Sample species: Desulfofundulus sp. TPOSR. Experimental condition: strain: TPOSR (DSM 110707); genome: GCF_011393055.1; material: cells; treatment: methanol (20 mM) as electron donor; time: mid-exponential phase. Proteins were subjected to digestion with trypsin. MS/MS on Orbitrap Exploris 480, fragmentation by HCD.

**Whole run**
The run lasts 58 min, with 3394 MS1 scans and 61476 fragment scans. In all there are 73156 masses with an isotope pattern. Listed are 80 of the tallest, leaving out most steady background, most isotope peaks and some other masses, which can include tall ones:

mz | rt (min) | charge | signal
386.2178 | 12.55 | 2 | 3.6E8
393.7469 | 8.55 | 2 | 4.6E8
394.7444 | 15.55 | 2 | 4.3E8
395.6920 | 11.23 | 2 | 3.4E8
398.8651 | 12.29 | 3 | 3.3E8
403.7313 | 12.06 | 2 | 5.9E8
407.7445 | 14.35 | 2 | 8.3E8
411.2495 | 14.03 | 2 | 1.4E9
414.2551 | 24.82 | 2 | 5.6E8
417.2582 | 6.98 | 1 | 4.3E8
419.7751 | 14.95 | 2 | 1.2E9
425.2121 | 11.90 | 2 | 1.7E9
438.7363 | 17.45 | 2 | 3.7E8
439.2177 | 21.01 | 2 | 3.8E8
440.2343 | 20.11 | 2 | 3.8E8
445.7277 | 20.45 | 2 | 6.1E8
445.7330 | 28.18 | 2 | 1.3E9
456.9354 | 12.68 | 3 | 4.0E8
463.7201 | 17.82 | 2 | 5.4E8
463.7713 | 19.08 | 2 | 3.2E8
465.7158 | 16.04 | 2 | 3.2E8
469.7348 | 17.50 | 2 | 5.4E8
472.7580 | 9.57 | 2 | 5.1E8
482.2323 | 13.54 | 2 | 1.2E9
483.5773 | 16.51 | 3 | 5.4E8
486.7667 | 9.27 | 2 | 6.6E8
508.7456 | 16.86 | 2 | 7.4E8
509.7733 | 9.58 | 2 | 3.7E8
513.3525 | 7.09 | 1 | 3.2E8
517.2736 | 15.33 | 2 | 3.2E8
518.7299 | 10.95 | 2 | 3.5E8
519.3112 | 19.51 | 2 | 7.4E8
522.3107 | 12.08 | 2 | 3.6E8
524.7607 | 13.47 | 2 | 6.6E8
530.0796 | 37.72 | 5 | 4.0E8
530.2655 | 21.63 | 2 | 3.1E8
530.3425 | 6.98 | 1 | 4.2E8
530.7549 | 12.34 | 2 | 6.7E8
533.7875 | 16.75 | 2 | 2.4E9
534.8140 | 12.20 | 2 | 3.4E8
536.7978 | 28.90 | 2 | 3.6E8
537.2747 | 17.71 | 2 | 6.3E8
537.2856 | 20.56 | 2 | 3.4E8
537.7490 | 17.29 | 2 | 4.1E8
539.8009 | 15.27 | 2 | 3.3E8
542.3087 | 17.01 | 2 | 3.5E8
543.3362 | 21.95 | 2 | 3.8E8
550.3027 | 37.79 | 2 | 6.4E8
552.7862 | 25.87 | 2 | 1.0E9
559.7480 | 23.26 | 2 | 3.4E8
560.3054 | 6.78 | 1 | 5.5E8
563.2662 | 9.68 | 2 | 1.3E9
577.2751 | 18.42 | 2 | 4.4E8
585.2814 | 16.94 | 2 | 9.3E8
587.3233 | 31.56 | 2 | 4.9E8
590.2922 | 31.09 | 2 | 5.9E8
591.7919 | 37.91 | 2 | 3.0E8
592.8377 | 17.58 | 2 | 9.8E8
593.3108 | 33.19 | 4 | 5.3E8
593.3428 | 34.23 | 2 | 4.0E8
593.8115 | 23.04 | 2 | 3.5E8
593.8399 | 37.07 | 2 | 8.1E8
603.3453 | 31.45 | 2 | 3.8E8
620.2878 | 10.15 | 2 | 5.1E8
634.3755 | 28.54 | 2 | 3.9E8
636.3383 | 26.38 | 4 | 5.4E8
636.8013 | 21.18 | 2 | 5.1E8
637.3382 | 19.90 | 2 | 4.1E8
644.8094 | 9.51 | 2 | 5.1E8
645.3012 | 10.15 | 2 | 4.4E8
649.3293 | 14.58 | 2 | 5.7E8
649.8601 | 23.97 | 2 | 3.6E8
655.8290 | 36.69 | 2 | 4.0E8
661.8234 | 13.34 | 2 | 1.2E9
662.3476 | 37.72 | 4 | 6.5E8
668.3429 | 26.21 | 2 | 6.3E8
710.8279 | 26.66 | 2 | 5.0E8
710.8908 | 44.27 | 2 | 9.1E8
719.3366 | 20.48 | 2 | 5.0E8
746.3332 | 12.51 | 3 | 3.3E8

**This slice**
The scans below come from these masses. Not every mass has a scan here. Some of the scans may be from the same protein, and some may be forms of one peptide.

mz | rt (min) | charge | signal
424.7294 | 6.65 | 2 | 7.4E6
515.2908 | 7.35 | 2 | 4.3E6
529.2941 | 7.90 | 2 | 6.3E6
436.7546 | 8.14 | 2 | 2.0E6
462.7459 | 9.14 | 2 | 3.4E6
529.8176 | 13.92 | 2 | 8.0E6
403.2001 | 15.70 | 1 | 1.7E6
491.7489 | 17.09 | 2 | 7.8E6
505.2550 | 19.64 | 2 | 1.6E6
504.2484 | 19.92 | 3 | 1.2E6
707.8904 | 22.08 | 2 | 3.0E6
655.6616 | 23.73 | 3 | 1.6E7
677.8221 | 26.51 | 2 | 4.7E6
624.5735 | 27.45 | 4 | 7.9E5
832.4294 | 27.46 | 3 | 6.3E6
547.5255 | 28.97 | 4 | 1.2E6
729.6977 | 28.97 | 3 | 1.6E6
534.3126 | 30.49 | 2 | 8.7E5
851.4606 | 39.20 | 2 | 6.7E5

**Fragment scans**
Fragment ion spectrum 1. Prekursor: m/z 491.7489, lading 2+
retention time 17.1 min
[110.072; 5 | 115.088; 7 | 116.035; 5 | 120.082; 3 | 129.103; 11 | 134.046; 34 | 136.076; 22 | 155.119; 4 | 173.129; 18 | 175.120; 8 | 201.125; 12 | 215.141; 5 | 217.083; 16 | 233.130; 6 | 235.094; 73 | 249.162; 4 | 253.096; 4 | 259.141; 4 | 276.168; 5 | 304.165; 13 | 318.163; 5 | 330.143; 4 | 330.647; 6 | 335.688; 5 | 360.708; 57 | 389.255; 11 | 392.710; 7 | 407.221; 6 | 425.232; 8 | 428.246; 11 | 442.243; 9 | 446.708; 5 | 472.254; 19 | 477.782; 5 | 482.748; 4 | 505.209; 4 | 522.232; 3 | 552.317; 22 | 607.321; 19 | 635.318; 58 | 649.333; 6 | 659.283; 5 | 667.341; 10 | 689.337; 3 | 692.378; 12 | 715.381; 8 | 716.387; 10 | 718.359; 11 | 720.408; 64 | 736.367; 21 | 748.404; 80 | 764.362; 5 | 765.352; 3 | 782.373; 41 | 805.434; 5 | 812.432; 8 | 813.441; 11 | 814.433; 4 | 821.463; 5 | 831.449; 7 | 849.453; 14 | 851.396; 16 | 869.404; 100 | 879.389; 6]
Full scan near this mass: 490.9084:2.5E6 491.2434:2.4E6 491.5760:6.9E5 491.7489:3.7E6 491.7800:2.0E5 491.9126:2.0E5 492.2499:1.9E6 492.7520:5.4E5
Candidate peptides:
1) LSDRYITD - very strong, 99%
Fragment annotation:
y1-H2O	116.035
y1	134.046
imm Y	136.076
a2	173.129
b2	201.125
IT internal	215.141
y2-H2O	217.083
y2	235.094
b5 2+	318.163
b7 2+	425.232
b4	472.254
p-H2O 2+	482.748
SDRY internal	522.232
a5	607.321
b5	635.318
y5-H2O	649.333
y5	667.341
a6	720.408
b6	748.404
y6-H2O	764.362
y6-NH3	765.352
y6	782.373
b7-H2O	831.449
b7	849.453
y7-H2O	851.396
y7	869.404

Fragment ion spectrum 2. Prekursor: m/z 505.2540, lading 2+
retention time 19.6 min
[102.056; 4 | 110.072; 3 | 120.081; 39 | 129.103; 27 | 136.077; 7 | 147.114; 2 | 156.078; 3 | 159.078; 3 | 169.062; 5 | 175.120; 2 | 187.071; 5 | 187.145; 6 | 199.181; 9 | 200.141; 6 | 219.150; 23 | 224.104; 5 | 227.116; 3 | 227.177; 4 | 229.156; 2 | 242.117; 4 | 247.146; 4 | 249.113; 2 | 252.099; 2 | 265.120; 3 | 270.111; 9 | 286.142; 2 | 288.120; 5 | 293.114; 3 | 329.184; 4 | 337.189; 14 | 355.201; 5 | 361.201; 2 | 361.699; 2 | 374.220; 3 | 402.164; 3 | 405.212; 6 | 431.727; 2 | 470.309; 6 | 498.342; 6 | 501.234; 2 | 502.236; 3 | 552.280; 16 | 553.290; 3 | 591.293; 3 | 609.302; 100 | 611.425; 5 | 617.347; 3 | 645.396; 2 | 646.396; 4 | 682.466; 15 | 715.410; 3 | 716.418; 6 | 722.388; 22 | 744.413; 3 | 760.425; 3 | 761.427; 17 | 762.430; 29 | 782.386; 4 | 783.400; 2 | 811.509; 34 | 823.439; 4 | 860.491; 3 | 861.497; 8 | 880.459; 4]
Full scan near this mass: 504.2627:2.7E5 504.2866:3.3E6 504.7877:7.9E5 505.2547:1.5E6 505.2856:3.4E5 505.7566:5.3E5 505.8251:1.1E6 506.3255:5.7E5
Candidate peptides:
1) EGTLGFRTE - very strong, 99%
Fragment annotation:
a1	102.056
imm F	120.081
a2	159.078
b2-H2O	169.062
b2	187.071
y2	249.113
b3-H2O	270.111
b3	288.120
GTLG internal	329.184
GFR internal	361.201
y6 2+	361.699
y3	405.212
b8 2+	431.727
y4	552.280
y5-H2O	591.293
y5	609.302
y6	722.388
y7	823.439
y8	880.459

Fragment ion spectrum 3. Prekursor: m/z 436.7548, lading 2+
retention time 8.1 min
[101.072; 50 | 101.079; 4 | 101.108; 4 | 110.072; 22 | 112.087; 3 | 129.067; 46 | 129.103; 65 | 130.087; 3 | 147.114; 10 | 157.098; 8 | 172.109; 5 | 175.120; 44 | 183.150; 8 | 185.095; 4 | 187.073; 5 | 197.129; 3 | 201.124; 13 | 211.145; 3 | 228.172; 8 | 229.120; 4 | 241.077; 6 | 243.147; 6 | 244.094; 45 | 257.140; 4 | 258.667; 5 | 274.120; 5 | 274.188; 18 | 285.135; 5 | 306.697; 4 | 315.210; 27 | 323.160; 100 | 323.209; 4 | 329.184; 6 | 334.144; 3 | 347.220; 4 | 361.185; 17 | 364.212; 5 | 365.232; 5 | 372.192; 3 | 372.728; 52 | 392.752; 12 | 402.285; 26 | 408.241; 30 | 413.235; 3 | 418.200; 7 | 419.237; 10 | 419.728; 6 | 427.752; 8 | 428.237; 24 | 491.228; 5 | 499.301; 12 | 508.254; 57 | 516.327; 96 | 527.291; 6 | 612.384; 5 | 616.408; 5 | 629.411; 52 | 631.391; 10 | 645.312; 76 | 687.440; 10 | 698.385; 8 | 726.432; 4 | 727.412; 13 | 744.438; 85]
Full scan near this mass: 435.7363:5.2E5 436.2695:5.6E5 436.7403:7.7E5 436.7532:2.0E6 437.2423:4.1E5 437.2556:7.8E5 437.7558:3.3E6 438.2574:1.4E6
Candidate peptides:
1) GADLNKVR - very strong, 99%
Fragment annotation:
a2	101.072
imm K	101.108
imm R-NH3	112.087
b2	129.067
y1	175.120
AD internal	187.073
DL-CO internal	201.124
KV internal	228.172
DL internal	229.120
NK internal	243.147
b3	244.094
y4 2+	258.667
y2	274.188
y5-NH3 2+	306.697
y5 2+	315.210
y6-NH3 2+	364.212
y6 2+	372.728
y3	402.285
y7 2+	408.241
p-H2O 2+	427.752
p-NH3 2+	428.237
y4-NH3	499.301
y4	516.327
y5-NH3	612.384
y5	629.411
b7	698.385
y6-H2O	726.432
y6-NH3	727.412
y6	744.438

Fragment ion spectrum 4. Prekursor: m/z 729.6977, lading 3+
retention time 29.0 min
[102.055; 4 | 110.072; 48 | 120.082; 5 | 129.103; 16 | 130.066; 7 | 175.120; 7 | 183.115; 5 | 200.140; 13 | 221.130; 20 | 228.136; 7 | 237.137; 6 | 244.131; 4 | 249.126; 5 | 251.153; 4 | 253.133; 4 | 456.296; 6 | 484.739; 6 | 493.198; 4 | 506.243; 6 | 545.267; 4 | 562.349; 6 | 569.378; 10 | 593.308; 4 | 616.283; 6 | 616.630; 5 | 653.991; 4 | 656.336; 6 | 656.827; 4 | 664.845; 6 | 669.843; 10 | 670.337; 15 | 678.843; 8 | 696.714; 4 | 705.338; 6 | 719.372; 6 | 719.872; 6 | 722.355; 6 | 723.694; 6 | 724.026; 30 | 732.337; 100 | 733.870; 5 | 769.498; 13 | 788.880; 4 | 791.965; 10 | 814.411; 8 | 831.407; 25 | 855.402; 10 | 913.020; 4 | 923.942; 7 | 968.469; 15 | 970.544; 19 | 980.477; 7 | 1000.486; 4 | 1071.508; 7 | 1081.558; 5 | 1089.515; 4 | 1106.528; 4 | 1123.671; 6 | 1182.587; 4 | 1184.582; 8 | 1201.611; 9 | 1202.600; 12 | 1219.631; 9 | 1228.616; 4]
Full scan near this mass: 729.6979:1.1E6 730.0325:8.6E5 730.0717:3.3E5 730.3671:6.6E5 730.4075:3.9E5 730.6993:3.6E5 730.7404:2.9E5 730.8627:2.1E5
Candidate peptides:
1) QVLHDEPWTLHVPEEMAR - very strong, 99%
Fragment annotation:
imm E	102.055
imm H	110.072
y1	175.120
a2	200.140
b2	228.136
HV internal	237.137
LH internal	251.153
y8 2+	484.739
y4	506.243
b5	593.308
y16 3+	653.991
b11-H2O 2+	669.843
b11-NH3 2+	670.337
b11 2+	678.843
b12-H2O 2+	719.372
b12-NH3 2+	719.872
b6	722.355
p-H2O 3+	723.694
p-NH3 3+	724.026
y6	732.337
y13-H2O 2+	788.880
y7	831.407
y14 2+	855.402
y15 2+	923.942
y8	968.469
y16 2+	980.477
y9	1081.558
b9-NH3	1089.515
b9	1106.528
y10	1182.587
b10-H2O	1201.611
b10-NH3	1202.600
b10	1219.631

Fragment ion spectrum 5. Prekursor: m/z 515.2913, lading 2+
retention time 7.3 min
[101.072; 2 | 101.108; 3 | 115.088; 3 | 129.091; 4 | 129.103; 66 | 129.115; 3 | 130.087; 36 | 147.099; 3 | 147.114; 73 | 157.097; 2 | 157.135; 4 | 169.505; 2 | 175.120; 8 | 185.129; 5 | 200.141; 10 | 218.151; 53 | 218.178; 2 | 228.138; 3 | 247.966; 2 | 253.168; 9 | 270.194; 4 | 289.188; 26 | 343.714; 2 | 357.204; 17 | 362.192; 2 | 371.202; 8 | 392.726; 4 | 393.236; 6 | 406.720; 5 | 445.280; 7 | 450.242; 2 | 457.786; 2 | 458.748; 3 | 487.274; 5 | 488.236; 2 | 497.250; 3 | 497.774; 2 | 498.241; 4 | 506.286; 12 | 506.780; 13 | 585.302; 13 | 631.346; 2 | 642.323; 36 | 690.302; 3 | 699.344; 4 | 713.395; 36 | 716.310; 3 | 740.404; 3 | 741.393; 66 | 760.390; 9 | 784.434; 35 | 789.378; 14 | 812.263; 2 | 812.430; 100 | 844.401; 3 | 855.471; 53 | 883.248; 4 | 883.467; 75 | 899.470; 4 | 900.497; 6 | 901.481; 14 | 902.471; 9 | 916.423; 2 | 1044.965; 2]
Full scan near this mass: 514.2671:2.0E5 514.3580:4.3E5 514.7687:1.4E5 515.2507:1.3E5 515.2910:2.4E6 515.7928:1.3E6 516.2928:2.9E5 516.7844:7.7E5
Candidate peptides:
1) IREGEGVAAK - very strong, 99%
Fragment annotation:
imm K	101.108
y1-H2O	129.103
imm R	129.115
y1-NH3	130.087
y1	147.114
GV internal	157.097
y2-H2O	200.141
y2	218.151
b2-NH3	253.168
b2	270.194
y3	289.188
b7-H2O 2+	362.192
b7 2+	371.202
b8 2+	406.720
y5	445.280
y9 2+	458.748
p-H2O 2+	506.286
p-NH3 2+	506.780
b5	585.302
y7	631.346
b6	642.323
a7	713.395
b7	741.393
y8	760.390
a8	784.434
b8	812.430
a9	855.471
b9	883.467
y9-NH3	899.470

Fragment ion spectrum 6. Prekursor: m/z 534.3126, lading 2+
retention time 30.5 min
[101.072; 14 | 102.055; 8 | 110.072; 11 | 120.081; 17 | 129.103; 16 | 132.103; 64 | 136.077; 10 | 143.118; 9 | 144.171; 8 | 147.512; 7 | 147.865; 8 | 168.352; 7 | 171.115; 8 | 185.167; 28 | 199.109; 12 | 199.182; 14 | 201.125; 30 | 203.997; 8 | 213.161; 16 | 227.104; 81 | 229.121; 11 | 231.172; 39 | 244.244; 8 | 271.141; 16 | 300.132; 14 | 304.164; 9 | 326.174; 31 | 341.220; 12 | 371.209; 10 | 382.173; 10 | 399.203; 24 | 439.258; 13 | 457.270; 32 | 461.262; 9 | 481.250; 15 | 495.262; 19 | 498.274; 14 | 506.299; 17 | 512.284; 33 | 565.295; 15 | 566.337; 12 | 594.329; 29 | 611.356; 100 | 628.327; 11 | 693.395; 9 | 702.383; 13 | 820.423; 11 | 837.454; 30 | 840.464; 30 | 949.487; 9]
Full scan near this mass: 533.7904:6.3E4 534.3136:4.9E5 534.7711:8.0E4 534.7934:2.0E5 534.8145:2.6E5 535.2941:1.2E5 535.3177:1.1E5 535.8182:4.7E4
Candidate peptides:
1) IVQGNVPEVL - very strong, 99%
Fragment annotation:
imm Q	101.072
imm E	102.055
y1	132.103
a2	185.167
PE-CO internal	199.109
EV-CO internal	201.125
b2	213.161
PE internal	227.104
EV internal	229.121
y2	231.172
GNV internal	271.141
QGN internal	300.132
VPE internal	326.174
b3	341.220
VQGN internal	399.203
y4-H2O	439.258
y4	457.270
b5-NH3	495.262
b5	512.284
b6-NH3	594.329
b6	611.356
b8-NH3	820.423
b8	837.454

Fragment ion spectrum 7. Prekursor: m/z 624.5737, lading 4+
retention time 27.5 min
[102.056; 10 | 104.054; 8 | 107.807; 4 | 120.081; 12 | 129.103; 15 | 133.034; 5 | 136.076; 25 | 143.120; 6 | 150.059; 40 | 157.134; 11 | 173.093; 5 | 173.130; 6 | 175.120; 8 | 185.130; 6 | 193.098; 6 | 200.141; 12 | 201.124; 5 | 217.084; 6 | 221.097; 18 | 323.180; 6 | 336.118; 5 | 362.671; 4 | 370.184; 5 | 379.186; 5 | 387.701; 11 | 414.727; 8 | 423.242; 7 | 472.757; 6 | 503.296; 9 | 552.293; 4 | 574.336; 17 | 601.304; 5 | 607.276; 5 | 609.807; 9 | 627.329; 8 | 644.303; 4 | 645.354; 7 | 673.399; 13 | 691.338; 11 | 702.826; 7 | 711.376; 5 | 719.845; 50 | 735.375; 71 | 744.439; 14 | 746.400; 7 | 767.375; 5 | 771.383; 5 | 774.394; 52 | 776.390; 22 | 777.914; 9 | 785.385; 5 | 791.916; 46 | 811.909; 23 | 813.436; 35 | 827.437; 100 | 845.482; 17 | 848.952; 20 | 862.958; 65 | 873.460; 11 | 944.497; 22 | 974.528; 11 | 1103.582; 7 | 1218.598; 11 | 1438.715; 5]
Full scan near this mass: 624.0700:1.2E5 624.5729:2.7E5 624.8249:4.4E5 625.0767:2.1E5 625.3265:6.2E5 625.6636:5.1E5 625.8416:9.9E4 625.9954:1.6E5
Candidate peptides:
1) IRNFNEVALGYDEETAVAEAKR - very strong, 99%
Fragment annotation:
imm E	102.056
imm F	120.081
imm Y	136.076
AL-CO internal	157.134
TA internal	173.093
y1	175.120
AL internal	185.130
AK internal	200.141
b5 2+	323.180
GYD internal	336.118
b6-NH3 2+	379.186
b6 2+	387.701
y8-NH3 2+	414.727
y8 2+	423.242
b8 2+	472.757
y4	503.296
y10 2+	552.293
y5	574.336
y11 2+	609.807
b5-H2O	627.329
b5	645.354
y6	673.399
y12 2+	691.338
y13 2+	719.845
y7	744.439
a6	746.400
y14-H2O 2+	767.375
b6	774.394
y14 2+	776.390
y15 2+	811.909
y8	845.482
b7	873.460
b8	944.497
y9	974.528
y10	1103.582
y11	1218.598
y13	1438.715

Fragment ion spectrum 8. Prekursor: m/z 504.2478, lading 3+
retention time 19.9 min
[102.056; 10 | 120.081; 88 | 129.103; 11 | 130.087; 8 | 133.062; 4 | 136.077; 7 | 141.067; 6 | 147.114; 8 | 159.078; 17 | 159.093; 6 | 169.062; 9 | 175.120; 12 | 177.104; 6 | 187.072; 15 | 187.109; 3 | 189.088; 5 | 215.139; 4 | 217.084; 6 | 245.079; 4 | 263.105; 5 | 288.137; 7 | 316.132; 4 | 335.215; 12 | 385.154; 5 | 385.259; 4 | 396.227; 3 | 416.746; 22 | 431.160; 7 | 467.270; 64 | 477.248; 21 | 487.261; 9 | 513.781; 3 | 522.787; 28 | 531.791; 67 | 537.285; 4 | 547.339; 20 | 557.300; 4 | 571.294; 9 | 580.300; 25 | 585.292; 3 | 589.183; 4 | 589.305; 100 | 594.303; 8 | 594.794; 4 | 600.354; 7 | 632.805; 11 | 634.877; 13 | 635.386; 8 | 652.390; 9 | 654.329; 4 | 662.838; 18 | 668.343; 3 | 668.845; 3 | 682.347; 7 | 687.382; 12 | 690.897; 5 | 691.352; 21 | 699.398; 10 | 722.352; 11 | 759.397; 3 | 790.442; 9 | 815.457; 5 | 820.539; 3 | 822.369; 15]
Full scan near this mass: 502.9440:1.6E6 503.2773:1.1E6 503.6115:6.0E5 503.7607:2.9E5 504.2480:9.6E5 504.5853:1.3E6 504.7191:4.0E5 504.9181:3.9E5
Candidate peptides:
1) EGFDETYGARPLR - strong, 90%
Fragment annotation:
a1	102.056
imm F	120.081
imm Y	136.077
a2	159.078
b2-H2O	169.062
y1	175.120
b2	187.072
DE-CO internal	217.084
DE internal	245.079
FD internal	263.105
b3-H2O	316.132
y6 2+	335.215
y3	385.259
y7 2+	416.746
b4-H2O	431.160
y8 2+	467.270
y9-H2O 2+	522.787
y9 2+	531.791
y10-H2O 2+	580.300
y10 2+	589.305
y6-NH3	652.390
y11-NH3 2+	654.329
y11 2+	662.838
y12-H2O 2+	682.347
y12 2+	691.352
y7-NH3	815.457

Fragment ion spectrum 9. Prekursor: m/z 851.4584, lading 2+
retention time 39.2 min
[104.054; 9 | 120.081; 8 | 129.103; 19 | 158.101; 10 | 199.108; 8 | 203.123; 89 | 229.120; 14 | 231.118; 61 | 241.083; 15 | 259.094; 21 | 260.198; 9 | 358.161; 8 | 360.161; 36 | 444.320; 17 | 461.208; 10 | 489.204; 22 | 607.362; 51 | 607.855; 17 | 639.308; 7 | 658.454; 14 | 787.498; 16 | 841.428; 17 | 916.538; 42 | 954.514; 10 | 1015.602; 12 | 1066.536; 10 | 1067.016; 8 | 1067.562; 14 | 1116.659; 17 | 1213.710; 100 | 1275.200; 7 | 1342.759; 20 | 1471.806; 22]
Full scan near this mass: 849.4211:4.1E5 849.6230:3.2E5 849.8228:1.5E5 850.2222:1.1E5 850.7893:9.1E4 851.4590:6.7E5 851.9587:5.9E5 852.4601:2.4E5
Candidate peptides:
1) MVEEPTVEETIAILK - very strong, 99%
Fragment annotation:
imm M	104.054
y1-H2O	129.103
PT internal	199.108
a2	203.123
VE internal	229.120
b2	231.118
EE-H2O internal	241.083
EE internal	259.094
y2	260.198
VEE internal	358.161
b3	360.161
y4	444.320
a4	461.208
b4	489.204
y11 2+	607.362
y6	658.454
y7	787.498
y8	916.538
y9	1015.602
y10	1116.659
y11	1213.710
y12	1342.759
y13	1471.806

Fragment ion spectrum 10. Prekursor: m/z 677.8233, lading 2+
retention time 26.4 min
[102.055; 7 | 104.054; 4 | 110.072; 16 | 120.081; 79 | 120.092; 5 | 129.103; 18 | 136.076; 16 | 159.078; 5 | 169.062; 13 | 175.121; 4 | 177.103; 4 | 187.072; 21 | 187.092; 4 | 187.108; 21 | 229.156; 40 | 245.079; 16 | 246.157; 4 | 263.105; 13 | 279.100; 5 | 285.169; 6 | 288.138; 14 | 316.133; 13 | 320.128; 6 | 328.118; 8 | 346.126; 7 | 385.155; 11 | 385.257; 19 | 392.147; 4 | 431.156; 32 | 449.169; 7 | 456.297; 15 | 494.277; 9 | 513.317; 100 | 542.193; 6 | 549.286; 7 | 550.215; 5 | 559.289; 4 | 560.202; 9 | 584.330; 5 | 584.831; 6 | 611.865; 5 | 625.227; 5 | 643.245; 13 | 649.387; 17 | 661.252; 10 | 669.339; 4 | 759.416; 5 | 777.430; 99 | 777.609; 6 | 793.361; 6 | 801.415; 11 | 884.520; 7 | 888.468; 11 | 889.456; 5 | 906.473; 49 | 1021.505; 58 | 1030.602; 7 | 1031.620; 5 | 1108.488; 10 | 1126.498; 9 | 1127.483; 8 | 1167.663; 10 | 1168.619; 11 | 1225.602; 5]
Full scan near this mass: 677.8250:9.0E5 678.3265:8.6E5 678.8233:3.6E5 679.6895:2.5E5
Candidate peptides:
1) EGFDETYGARPL - very strong, 99%
Fragment annotation:
a1	102.055
imm F	120.081
imm Y	136.076
a2	159.078
b2-H2O	169.062
b2	187.072
y2	229.156
DE internal	245.079
FD internal	263.105
GAR internal	285.169
b3-H2O	316.133
GFD internal	320.128
DET-H2O internal	328.118
DET internal	346.126
y3	385.257
FDE internal	392.147
b4-H2O	431.156
b4	449.169
y4	456.297
y5	513.317
b5-H2O	560.202
b6-H2O	661.252
y7-H2O	759.416
y7	777.430
y8-H2O	888.468
y8-NH3	889.456
y8	906.473
y9	1021.505
b10-H2O	1108.488
b10	1126.498
y11	1225.602

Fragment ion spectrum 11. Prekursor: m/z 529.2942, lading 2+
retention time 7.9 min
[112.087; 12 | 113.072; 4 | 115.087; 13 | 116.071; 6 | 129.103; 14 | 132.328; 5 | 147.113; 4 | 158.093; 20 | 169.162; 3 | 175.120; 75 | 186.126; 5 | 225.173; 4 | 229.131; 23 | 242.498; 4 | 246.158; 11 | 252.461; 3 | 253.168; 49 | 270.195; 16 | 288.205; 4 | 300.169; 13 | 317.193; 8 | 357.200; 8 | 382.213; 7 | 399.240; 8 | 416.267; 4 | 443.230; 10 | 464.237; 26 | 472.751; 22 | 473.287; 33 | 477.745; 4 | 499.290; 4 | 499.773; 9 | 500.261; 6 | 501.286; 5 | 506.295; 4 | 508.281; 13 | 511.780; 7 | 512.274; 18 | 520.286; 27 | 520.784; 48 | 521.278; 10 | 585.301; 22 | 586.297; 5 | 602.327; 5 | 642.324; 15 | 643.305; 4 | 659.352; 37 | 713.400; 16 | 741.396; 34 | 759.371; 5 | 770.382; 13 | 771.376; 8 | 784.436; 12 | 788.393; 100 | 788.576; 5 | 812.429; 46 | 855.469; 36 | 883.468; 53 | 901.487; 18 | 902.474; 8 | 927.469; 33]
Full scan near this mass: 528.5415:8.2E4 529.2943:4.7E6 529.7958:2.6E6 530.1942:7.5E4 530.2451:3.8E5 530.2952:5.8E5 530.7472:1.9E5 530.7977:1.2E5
Candidate peptides:
1) IREGEGVAAR - very strong, 99%
Fragment annotation:
imm R-NH3	112.087
y1-NH3	158.093
y1	175.120
y2-NH3	229.131
y2	246.158
b2-NH3	253.168
b2	270.195
y3-NH3	300.169
y3	317.193
b3-NH3	382.213
b3	399.240
y4	416.267
y9-NH3 2+	464.237
y9 2+	472.751
y5	473.287
p-H2O 2+	520.286
p-NH3 2+	520.784
b5	585.301
y6	602.327
b6	642.324
y7	659.352
a7	713.400
b7	741.396
y8-H2O	770.382
y8-NH3	771.376
a8	784.436
y8	788.393
b8	812.429
a9	855.469
b9	883.468
y9-NH3	927.469

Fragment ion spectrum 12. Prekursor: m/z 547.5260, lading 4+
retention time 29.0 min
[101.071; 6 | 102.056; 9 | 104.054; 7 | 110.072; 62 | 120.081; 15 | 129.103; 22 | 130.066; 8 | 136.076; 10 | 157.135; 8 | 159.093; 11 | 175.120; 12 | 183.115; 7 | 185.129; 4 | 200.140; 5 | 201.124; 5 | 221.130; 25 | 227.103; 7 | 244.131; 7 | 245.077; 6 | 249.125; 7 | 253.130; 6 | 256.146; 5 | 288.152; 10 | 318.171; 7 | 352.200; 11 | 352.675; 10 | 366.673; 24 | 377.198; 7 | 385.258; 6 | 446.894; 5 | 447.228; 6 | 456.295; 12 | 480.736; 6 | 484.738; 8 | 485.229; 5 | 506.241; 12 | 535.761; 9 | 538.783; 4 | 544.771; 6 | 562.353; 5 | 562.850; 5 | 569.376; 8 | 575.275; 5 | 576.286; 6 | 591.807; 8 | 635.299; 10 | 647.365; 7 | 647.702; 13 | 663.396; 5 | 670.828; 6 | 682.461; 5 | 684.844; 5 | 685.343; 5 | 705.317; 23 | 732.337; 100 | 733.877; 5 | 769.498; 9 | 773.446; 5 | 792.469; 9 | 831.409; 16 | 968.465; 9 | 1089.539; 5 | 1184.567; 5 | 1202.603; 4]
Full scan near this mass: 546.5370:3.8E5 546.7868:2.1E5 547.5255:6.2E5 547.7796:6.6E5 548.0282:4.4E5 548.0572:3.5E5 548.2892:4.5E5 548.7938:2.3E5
The same neutral mass as scan 4, in a different charge state and at about the same time. Recurring here: scan 4's y1, y4, y6, y7, y8 and y8 2+.
Candidate peptides:
1) QVLHDEPWTLHVPEEMAR - strong, 90%
Fragment annotation:
a1	101.071
imm E	102.056
imm M	104.054
imm H	110.072
imm W	159.093
y1	175.120
a2	200.140
EP internal	227.103
DE internal	245.077
b5-H2O 2+	288.152
TLH internal	352.200
b6-H2O 2+	352.675
y6 2+	366.673
y3	377.198
y8 2+	484.738
y4	506.241
b5-NH3	576.286
y10 2+	591.807
y11 2+	684.844
y11 2+ M+1	685.343
b6-NH3	705.317
y6	732.337
y7	831.409
y8	968.465

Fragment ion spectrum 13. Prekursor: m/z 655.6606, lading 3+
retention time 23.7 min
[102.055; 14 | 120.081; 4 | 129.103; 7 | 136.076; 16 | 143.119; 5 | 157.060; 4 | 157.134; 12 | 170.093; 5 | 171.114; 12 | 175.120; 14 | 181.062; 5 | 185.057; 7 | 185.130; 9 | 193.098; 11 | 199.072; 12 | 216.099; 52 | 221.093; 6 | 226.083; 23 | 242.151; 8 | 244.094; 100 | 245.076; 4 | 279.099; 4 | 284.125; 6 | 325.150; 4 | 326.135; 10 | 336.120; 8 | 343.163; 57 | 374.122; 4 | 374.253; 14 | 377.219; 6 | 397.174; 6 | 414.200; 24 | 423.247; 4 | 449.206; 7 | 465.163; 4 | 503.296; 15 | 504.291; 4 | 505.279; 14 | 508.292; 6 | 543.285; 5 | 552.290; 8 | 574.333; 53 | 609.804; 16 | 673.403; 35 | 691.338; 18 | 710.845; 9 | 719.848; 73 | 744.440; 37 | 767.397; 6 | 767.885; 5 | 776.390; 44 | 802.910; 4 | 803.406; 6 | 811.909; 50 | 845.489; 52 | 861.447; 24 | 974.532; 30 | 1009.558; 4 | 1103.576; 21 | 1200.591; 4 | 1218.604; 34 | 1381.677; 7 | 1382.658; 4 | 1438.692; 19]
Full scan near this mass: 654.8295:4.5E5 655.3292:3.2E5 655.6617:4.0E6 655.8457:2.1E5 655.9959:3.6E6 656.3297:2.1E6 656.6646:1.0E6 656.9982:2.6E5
Relative to scan 7, the neutral mass is about 530.31 Da lighter. Shared peaks include that scan's y10 2+, y11, y11 2+, y12 2+, y13, y13 2+, y14 2+ and y15 2+. Moved by the same mass: that scan's b6 to 244.094 (b2 here), b7 to 343.163 (b3 here), b8 to 414.200 (b4 here).
Candidate peptides:
1) NEVALGYDEETAVAEAKR - very strong, 99%
Fragment annotation:
imm E	102.055
imm Y	136.076
VA-CO internal	143.119
AL-CO internal	157.134
VA internal	171.114
y1	175.120
AL internal	185.130
GY-CO internal	193.098
a2	216.099
GY internal	221.093
b2-H2O	226.083
ALG internal	242.151
b2	244.094
DE internal	245.076
YD internal	279.099
b3-H2O	325.150
b3-NH3	326.135
GYD internal	336.120
b3	343.163
DEE internal	374.122
y3	374.253
b4-NH3	397.174
b4	414.200
y8 2+	423.247
LGYD internal	449.206
GYDE internal	465.163
y4	503.296
y10-H2O 2+	543.285
y10 2+	552.290
y5	574.333
y11 2+	609.804
y6	673.403
y12 2+	691.338
y13-H2O 2+	710.845
y13 2+	719.848
y7	744.440
y14 2+	776.390
y15-H2O 2+	802.910
y15-H2O 2+ M+1	803.406
y15 2+	811.909
y8	845.489
y16 2+	861.447
y9	974.532
y10	1103.576
y11-H2O	1200.591
y11	1218.604
y12	1381.677
y13	1438.692

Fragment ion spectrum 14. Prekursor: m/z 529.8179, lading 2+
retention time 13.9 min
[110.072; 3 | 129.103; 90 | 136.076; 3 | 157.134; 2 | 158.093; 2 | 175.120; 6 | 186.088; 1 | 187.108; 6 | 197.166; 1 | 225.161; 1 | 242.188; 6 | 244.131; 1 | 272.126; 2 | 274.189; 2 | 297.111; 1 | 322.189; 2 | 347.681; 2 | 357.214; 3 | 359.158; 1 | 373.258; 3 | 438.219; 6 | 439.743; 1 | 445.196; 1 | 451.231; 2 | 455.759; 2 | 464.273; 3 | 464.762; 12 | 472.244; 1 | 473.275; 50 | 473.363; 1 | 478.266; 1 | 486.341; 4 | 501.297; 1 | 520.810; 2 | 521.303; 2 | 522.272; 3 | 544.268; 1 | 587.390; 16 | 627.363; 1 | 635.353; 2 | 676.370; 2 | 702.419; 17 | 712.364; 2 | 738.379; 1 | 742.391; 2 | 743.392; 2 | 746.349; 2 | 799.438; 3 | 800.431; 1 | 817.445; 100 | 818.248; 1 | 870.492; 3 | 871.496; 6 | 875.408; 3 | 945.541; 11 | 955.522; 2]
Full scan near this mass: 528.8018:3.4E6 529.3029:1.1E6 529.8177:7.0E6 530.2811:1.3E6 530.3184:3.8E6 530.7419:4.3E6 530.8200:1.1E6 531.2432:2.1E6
Candidate peptides:
1) IKDDTLVVR - very strong, 99%
Fragment annotation:
y1-NH3	158.093
y1	175.120
b2-NH3	225.161
b2	242.188
KD internal	244.131
y2	274.189
b3	357.214
KDD internal	359.158
y3	373.258
DDTL internal	445.196
y8-H2O 2+	464.273
y8-NH3 2+	464.762
b4	472.244
y8 2+	473.275
y4	486.341
p-H2O 2+	520.810
p-NH3 2+	521.303
y5	587.390
y6	702.419
y7-H2O	799.438
y7	817.445
y8	945.541

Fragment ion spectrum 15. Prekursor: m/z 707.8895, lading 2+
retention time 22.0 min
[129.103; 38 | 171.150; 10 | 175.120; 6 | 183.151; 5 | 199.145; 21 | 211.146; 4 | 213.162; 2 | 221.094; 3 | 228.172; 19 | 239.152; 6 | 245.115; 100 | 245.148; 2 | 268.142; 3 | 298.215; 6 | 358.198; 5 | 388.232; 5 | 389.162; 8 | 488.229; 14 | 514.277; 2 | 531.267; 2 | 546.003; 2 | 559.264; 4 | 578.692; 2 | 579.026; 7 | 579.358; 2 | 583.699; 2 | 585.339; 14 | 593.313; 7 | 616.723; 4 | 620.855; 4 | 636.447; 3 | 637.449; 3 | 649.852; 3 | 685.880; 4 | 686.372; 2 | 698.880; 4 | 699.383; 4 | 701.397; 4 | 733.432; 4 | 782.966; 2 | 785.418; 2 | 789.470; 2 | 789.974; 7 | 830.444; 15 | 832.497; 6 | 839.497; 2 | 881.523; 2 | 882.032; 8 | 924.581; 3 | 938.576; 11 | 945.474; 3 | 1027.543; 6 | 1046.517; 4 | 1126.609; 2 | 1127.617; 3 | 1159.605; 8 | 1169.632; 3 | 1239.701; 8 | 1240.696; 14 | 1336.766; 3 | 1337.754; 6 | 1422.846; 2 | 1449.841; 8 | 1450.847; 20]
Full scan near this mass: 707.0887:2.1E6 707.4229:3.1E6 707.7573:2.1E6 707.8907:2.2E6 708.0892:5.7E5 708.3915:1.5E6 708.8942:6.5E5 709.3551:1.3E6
Candidate peptides:
1) VRITDEALEAAAR - very strong, 99%
Fragment annotation:
y1	175.120
b2-NH3	239.152
y4	388.232
b9 2+	514.277
b5	585.339
p-H2O 2+	698.880
p-NH3 2+	699.383
y7	701.397
b7	785.418
y8	830.444
y9	945.474
b9	1027.543
y10	1046.517
y11	1159.605
b11	1169.632

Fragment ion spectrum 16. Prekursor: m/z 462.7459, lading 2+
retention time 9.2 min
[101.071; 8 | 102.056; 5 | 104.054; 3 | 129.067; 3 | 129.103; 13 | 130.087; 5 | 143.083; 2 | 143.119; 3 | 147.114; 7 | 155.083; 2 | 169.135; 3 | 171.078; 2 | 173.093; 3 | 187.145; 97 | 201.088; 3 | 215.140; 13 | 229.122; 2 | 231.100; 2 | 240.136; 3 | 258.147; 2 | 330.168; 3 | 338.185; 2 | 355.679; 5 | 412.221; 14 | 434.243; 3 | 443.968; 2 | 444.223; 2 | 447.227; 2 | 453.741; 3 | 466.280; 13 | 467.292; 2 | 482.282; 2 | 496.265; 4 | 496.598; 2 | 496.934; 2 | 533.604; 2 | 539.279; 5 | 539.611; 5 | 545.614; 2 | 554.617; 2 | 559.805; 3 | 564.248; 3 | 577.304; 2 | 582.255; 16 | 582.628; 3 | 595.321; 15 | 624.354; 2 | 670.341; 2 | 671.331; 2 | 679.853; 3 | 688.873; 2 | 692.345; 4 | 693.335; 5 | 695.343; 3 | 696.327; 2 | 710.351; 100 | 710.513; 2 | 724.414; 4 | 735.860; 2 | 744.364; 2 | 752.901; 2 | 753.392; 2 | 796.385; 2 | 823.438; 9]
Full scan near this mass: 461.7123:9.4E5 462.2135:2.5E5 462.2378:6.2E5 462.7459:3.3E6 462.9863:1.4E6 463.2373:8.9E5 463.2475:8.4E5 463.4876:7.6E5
Candidate peptides:
1) TLDEYRK - very strong, 98%
Fragment annotation:
imm E	102.056
y1-H2O	129.103
y1-NH3	130.087
y1	147.114
a2	187.145
b2	215.140
LD internal	229.122
b3	330.168
y5 2+	355.679
y6 2+	412.221
p-H2O 2+	453.741
y3	466.280
DEYR internal	564.248
y4	595.321
y5-H2O	692.345
y5	710.351
y6	823.438

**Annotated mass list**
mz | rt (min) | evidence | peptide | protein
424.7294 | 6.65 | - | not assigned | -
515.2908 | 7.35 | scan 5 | IREGEGVAAK | ATP-dependent Clp protease ATP-binding subunit ClpC (A0A1M6JZ95)
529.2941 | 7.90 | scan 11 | IREGEGVAAR | ATP-dependent Clp protease ATP-binding subunit ClpC (A0A1M6JZ95)
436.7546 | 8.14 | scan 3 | GADLNKVR | ATP-dependent Clp protease ATP-binding subunit ClpC (A0A1M6JZ95)
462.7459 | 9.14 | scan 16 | TLDEYRK | ATP-dependent Clp protease ATP-binding subunit ClpC (A0A1M6JZ95)
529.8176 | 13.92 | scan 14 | IKDDTLVVR | Preprotein translocase subunit YajC (A0A1M6H7J4)
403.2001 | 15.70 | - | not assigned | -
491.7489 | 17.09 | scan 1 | LSDRYITD | ATP-dependent Clp protease ATP-binding subunit ClpC (A0A1M6JZ95)
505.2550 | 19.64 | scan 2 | EGTLGFRTE | ATP-dependent Clp protease ATP-binding subunit ClpC (A0A1M6JZ95)
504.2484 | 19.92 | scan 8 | EGFDETYGARPLR | ATP-dependent Clp protease ATP-binding subunit ClpC (A0A1M6JZ95)
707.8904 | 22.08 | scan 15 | VRITDEALEAAAR | ATP-dependent Clp protease ATP-binding subunit ClpC (A0A1M6JZ95)
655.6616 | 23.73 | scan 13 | NEVALGYDEETAVAEAKR | Glutamate synthase (NADPH/NADH) small chain (A0A1M6I5E3)
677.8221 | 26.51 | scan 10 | EGFDETYGARPL | ATP-dependent Clp protease ATP-binding subunit ClpC (A0A1M6JZ95)
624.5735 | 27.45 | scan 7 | IRNFNEVALGYDEETAVAEAKR | Glutamate synthase (NADPH/NADH) small chain (A0A1M6I5E3)
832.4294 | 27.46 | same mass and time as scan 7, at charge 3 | IRNFNEVALGYDEETAVAEAKR | Glutamate synthase (NADPH/NADH) small chain (A0A1M6I5E3)
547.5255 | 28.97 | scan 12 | QVLHDEPWTLHVPEEMAR | Galactose-1-phosphate uridylyltransferase (A0A1M6DGM1)
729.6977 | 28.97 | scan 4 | QVLHDEPWTLHVPEEMAR | Galactose-1-phosphate uridylyltransferase (A0A1M6DGM1)
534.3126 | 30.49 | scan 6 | IVQGNVPEVL | ATP-dependent Clp protease ATP-binding subunit ClpC (A0A1M6JZ95)
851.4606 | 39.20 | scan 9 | MVEEPTVEETIAILK | ATP-dependent Clp protease ATP-binding subunit ClpC (A0A1M6JZ95)

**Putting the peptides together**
- Scans 1, 2, 3, 5, 6, 8, 9, 10, 11, 15 and 16: 11 peptides of ATP-dependent Clp protease ATP-binding subunit ClpC (SAMN02745219_02750, A0A1M6JZ95, Desulfofundulus thermosubterraneus). These scans cover residues 39-48, 114-123, 129-136, 230-239, 321-327, 343-357, 369-389, 673-681 and 760-772 of its 828 residues.
- Scans 7 and 13: 2 peptides of Glutamate synthase (NADPH/NADH) small chain (SAMN02745219_02206, A0A1M6I5E3, Desulfofundulus thermosubterraneus). These scans cover residues 23-44 of its 469 residues.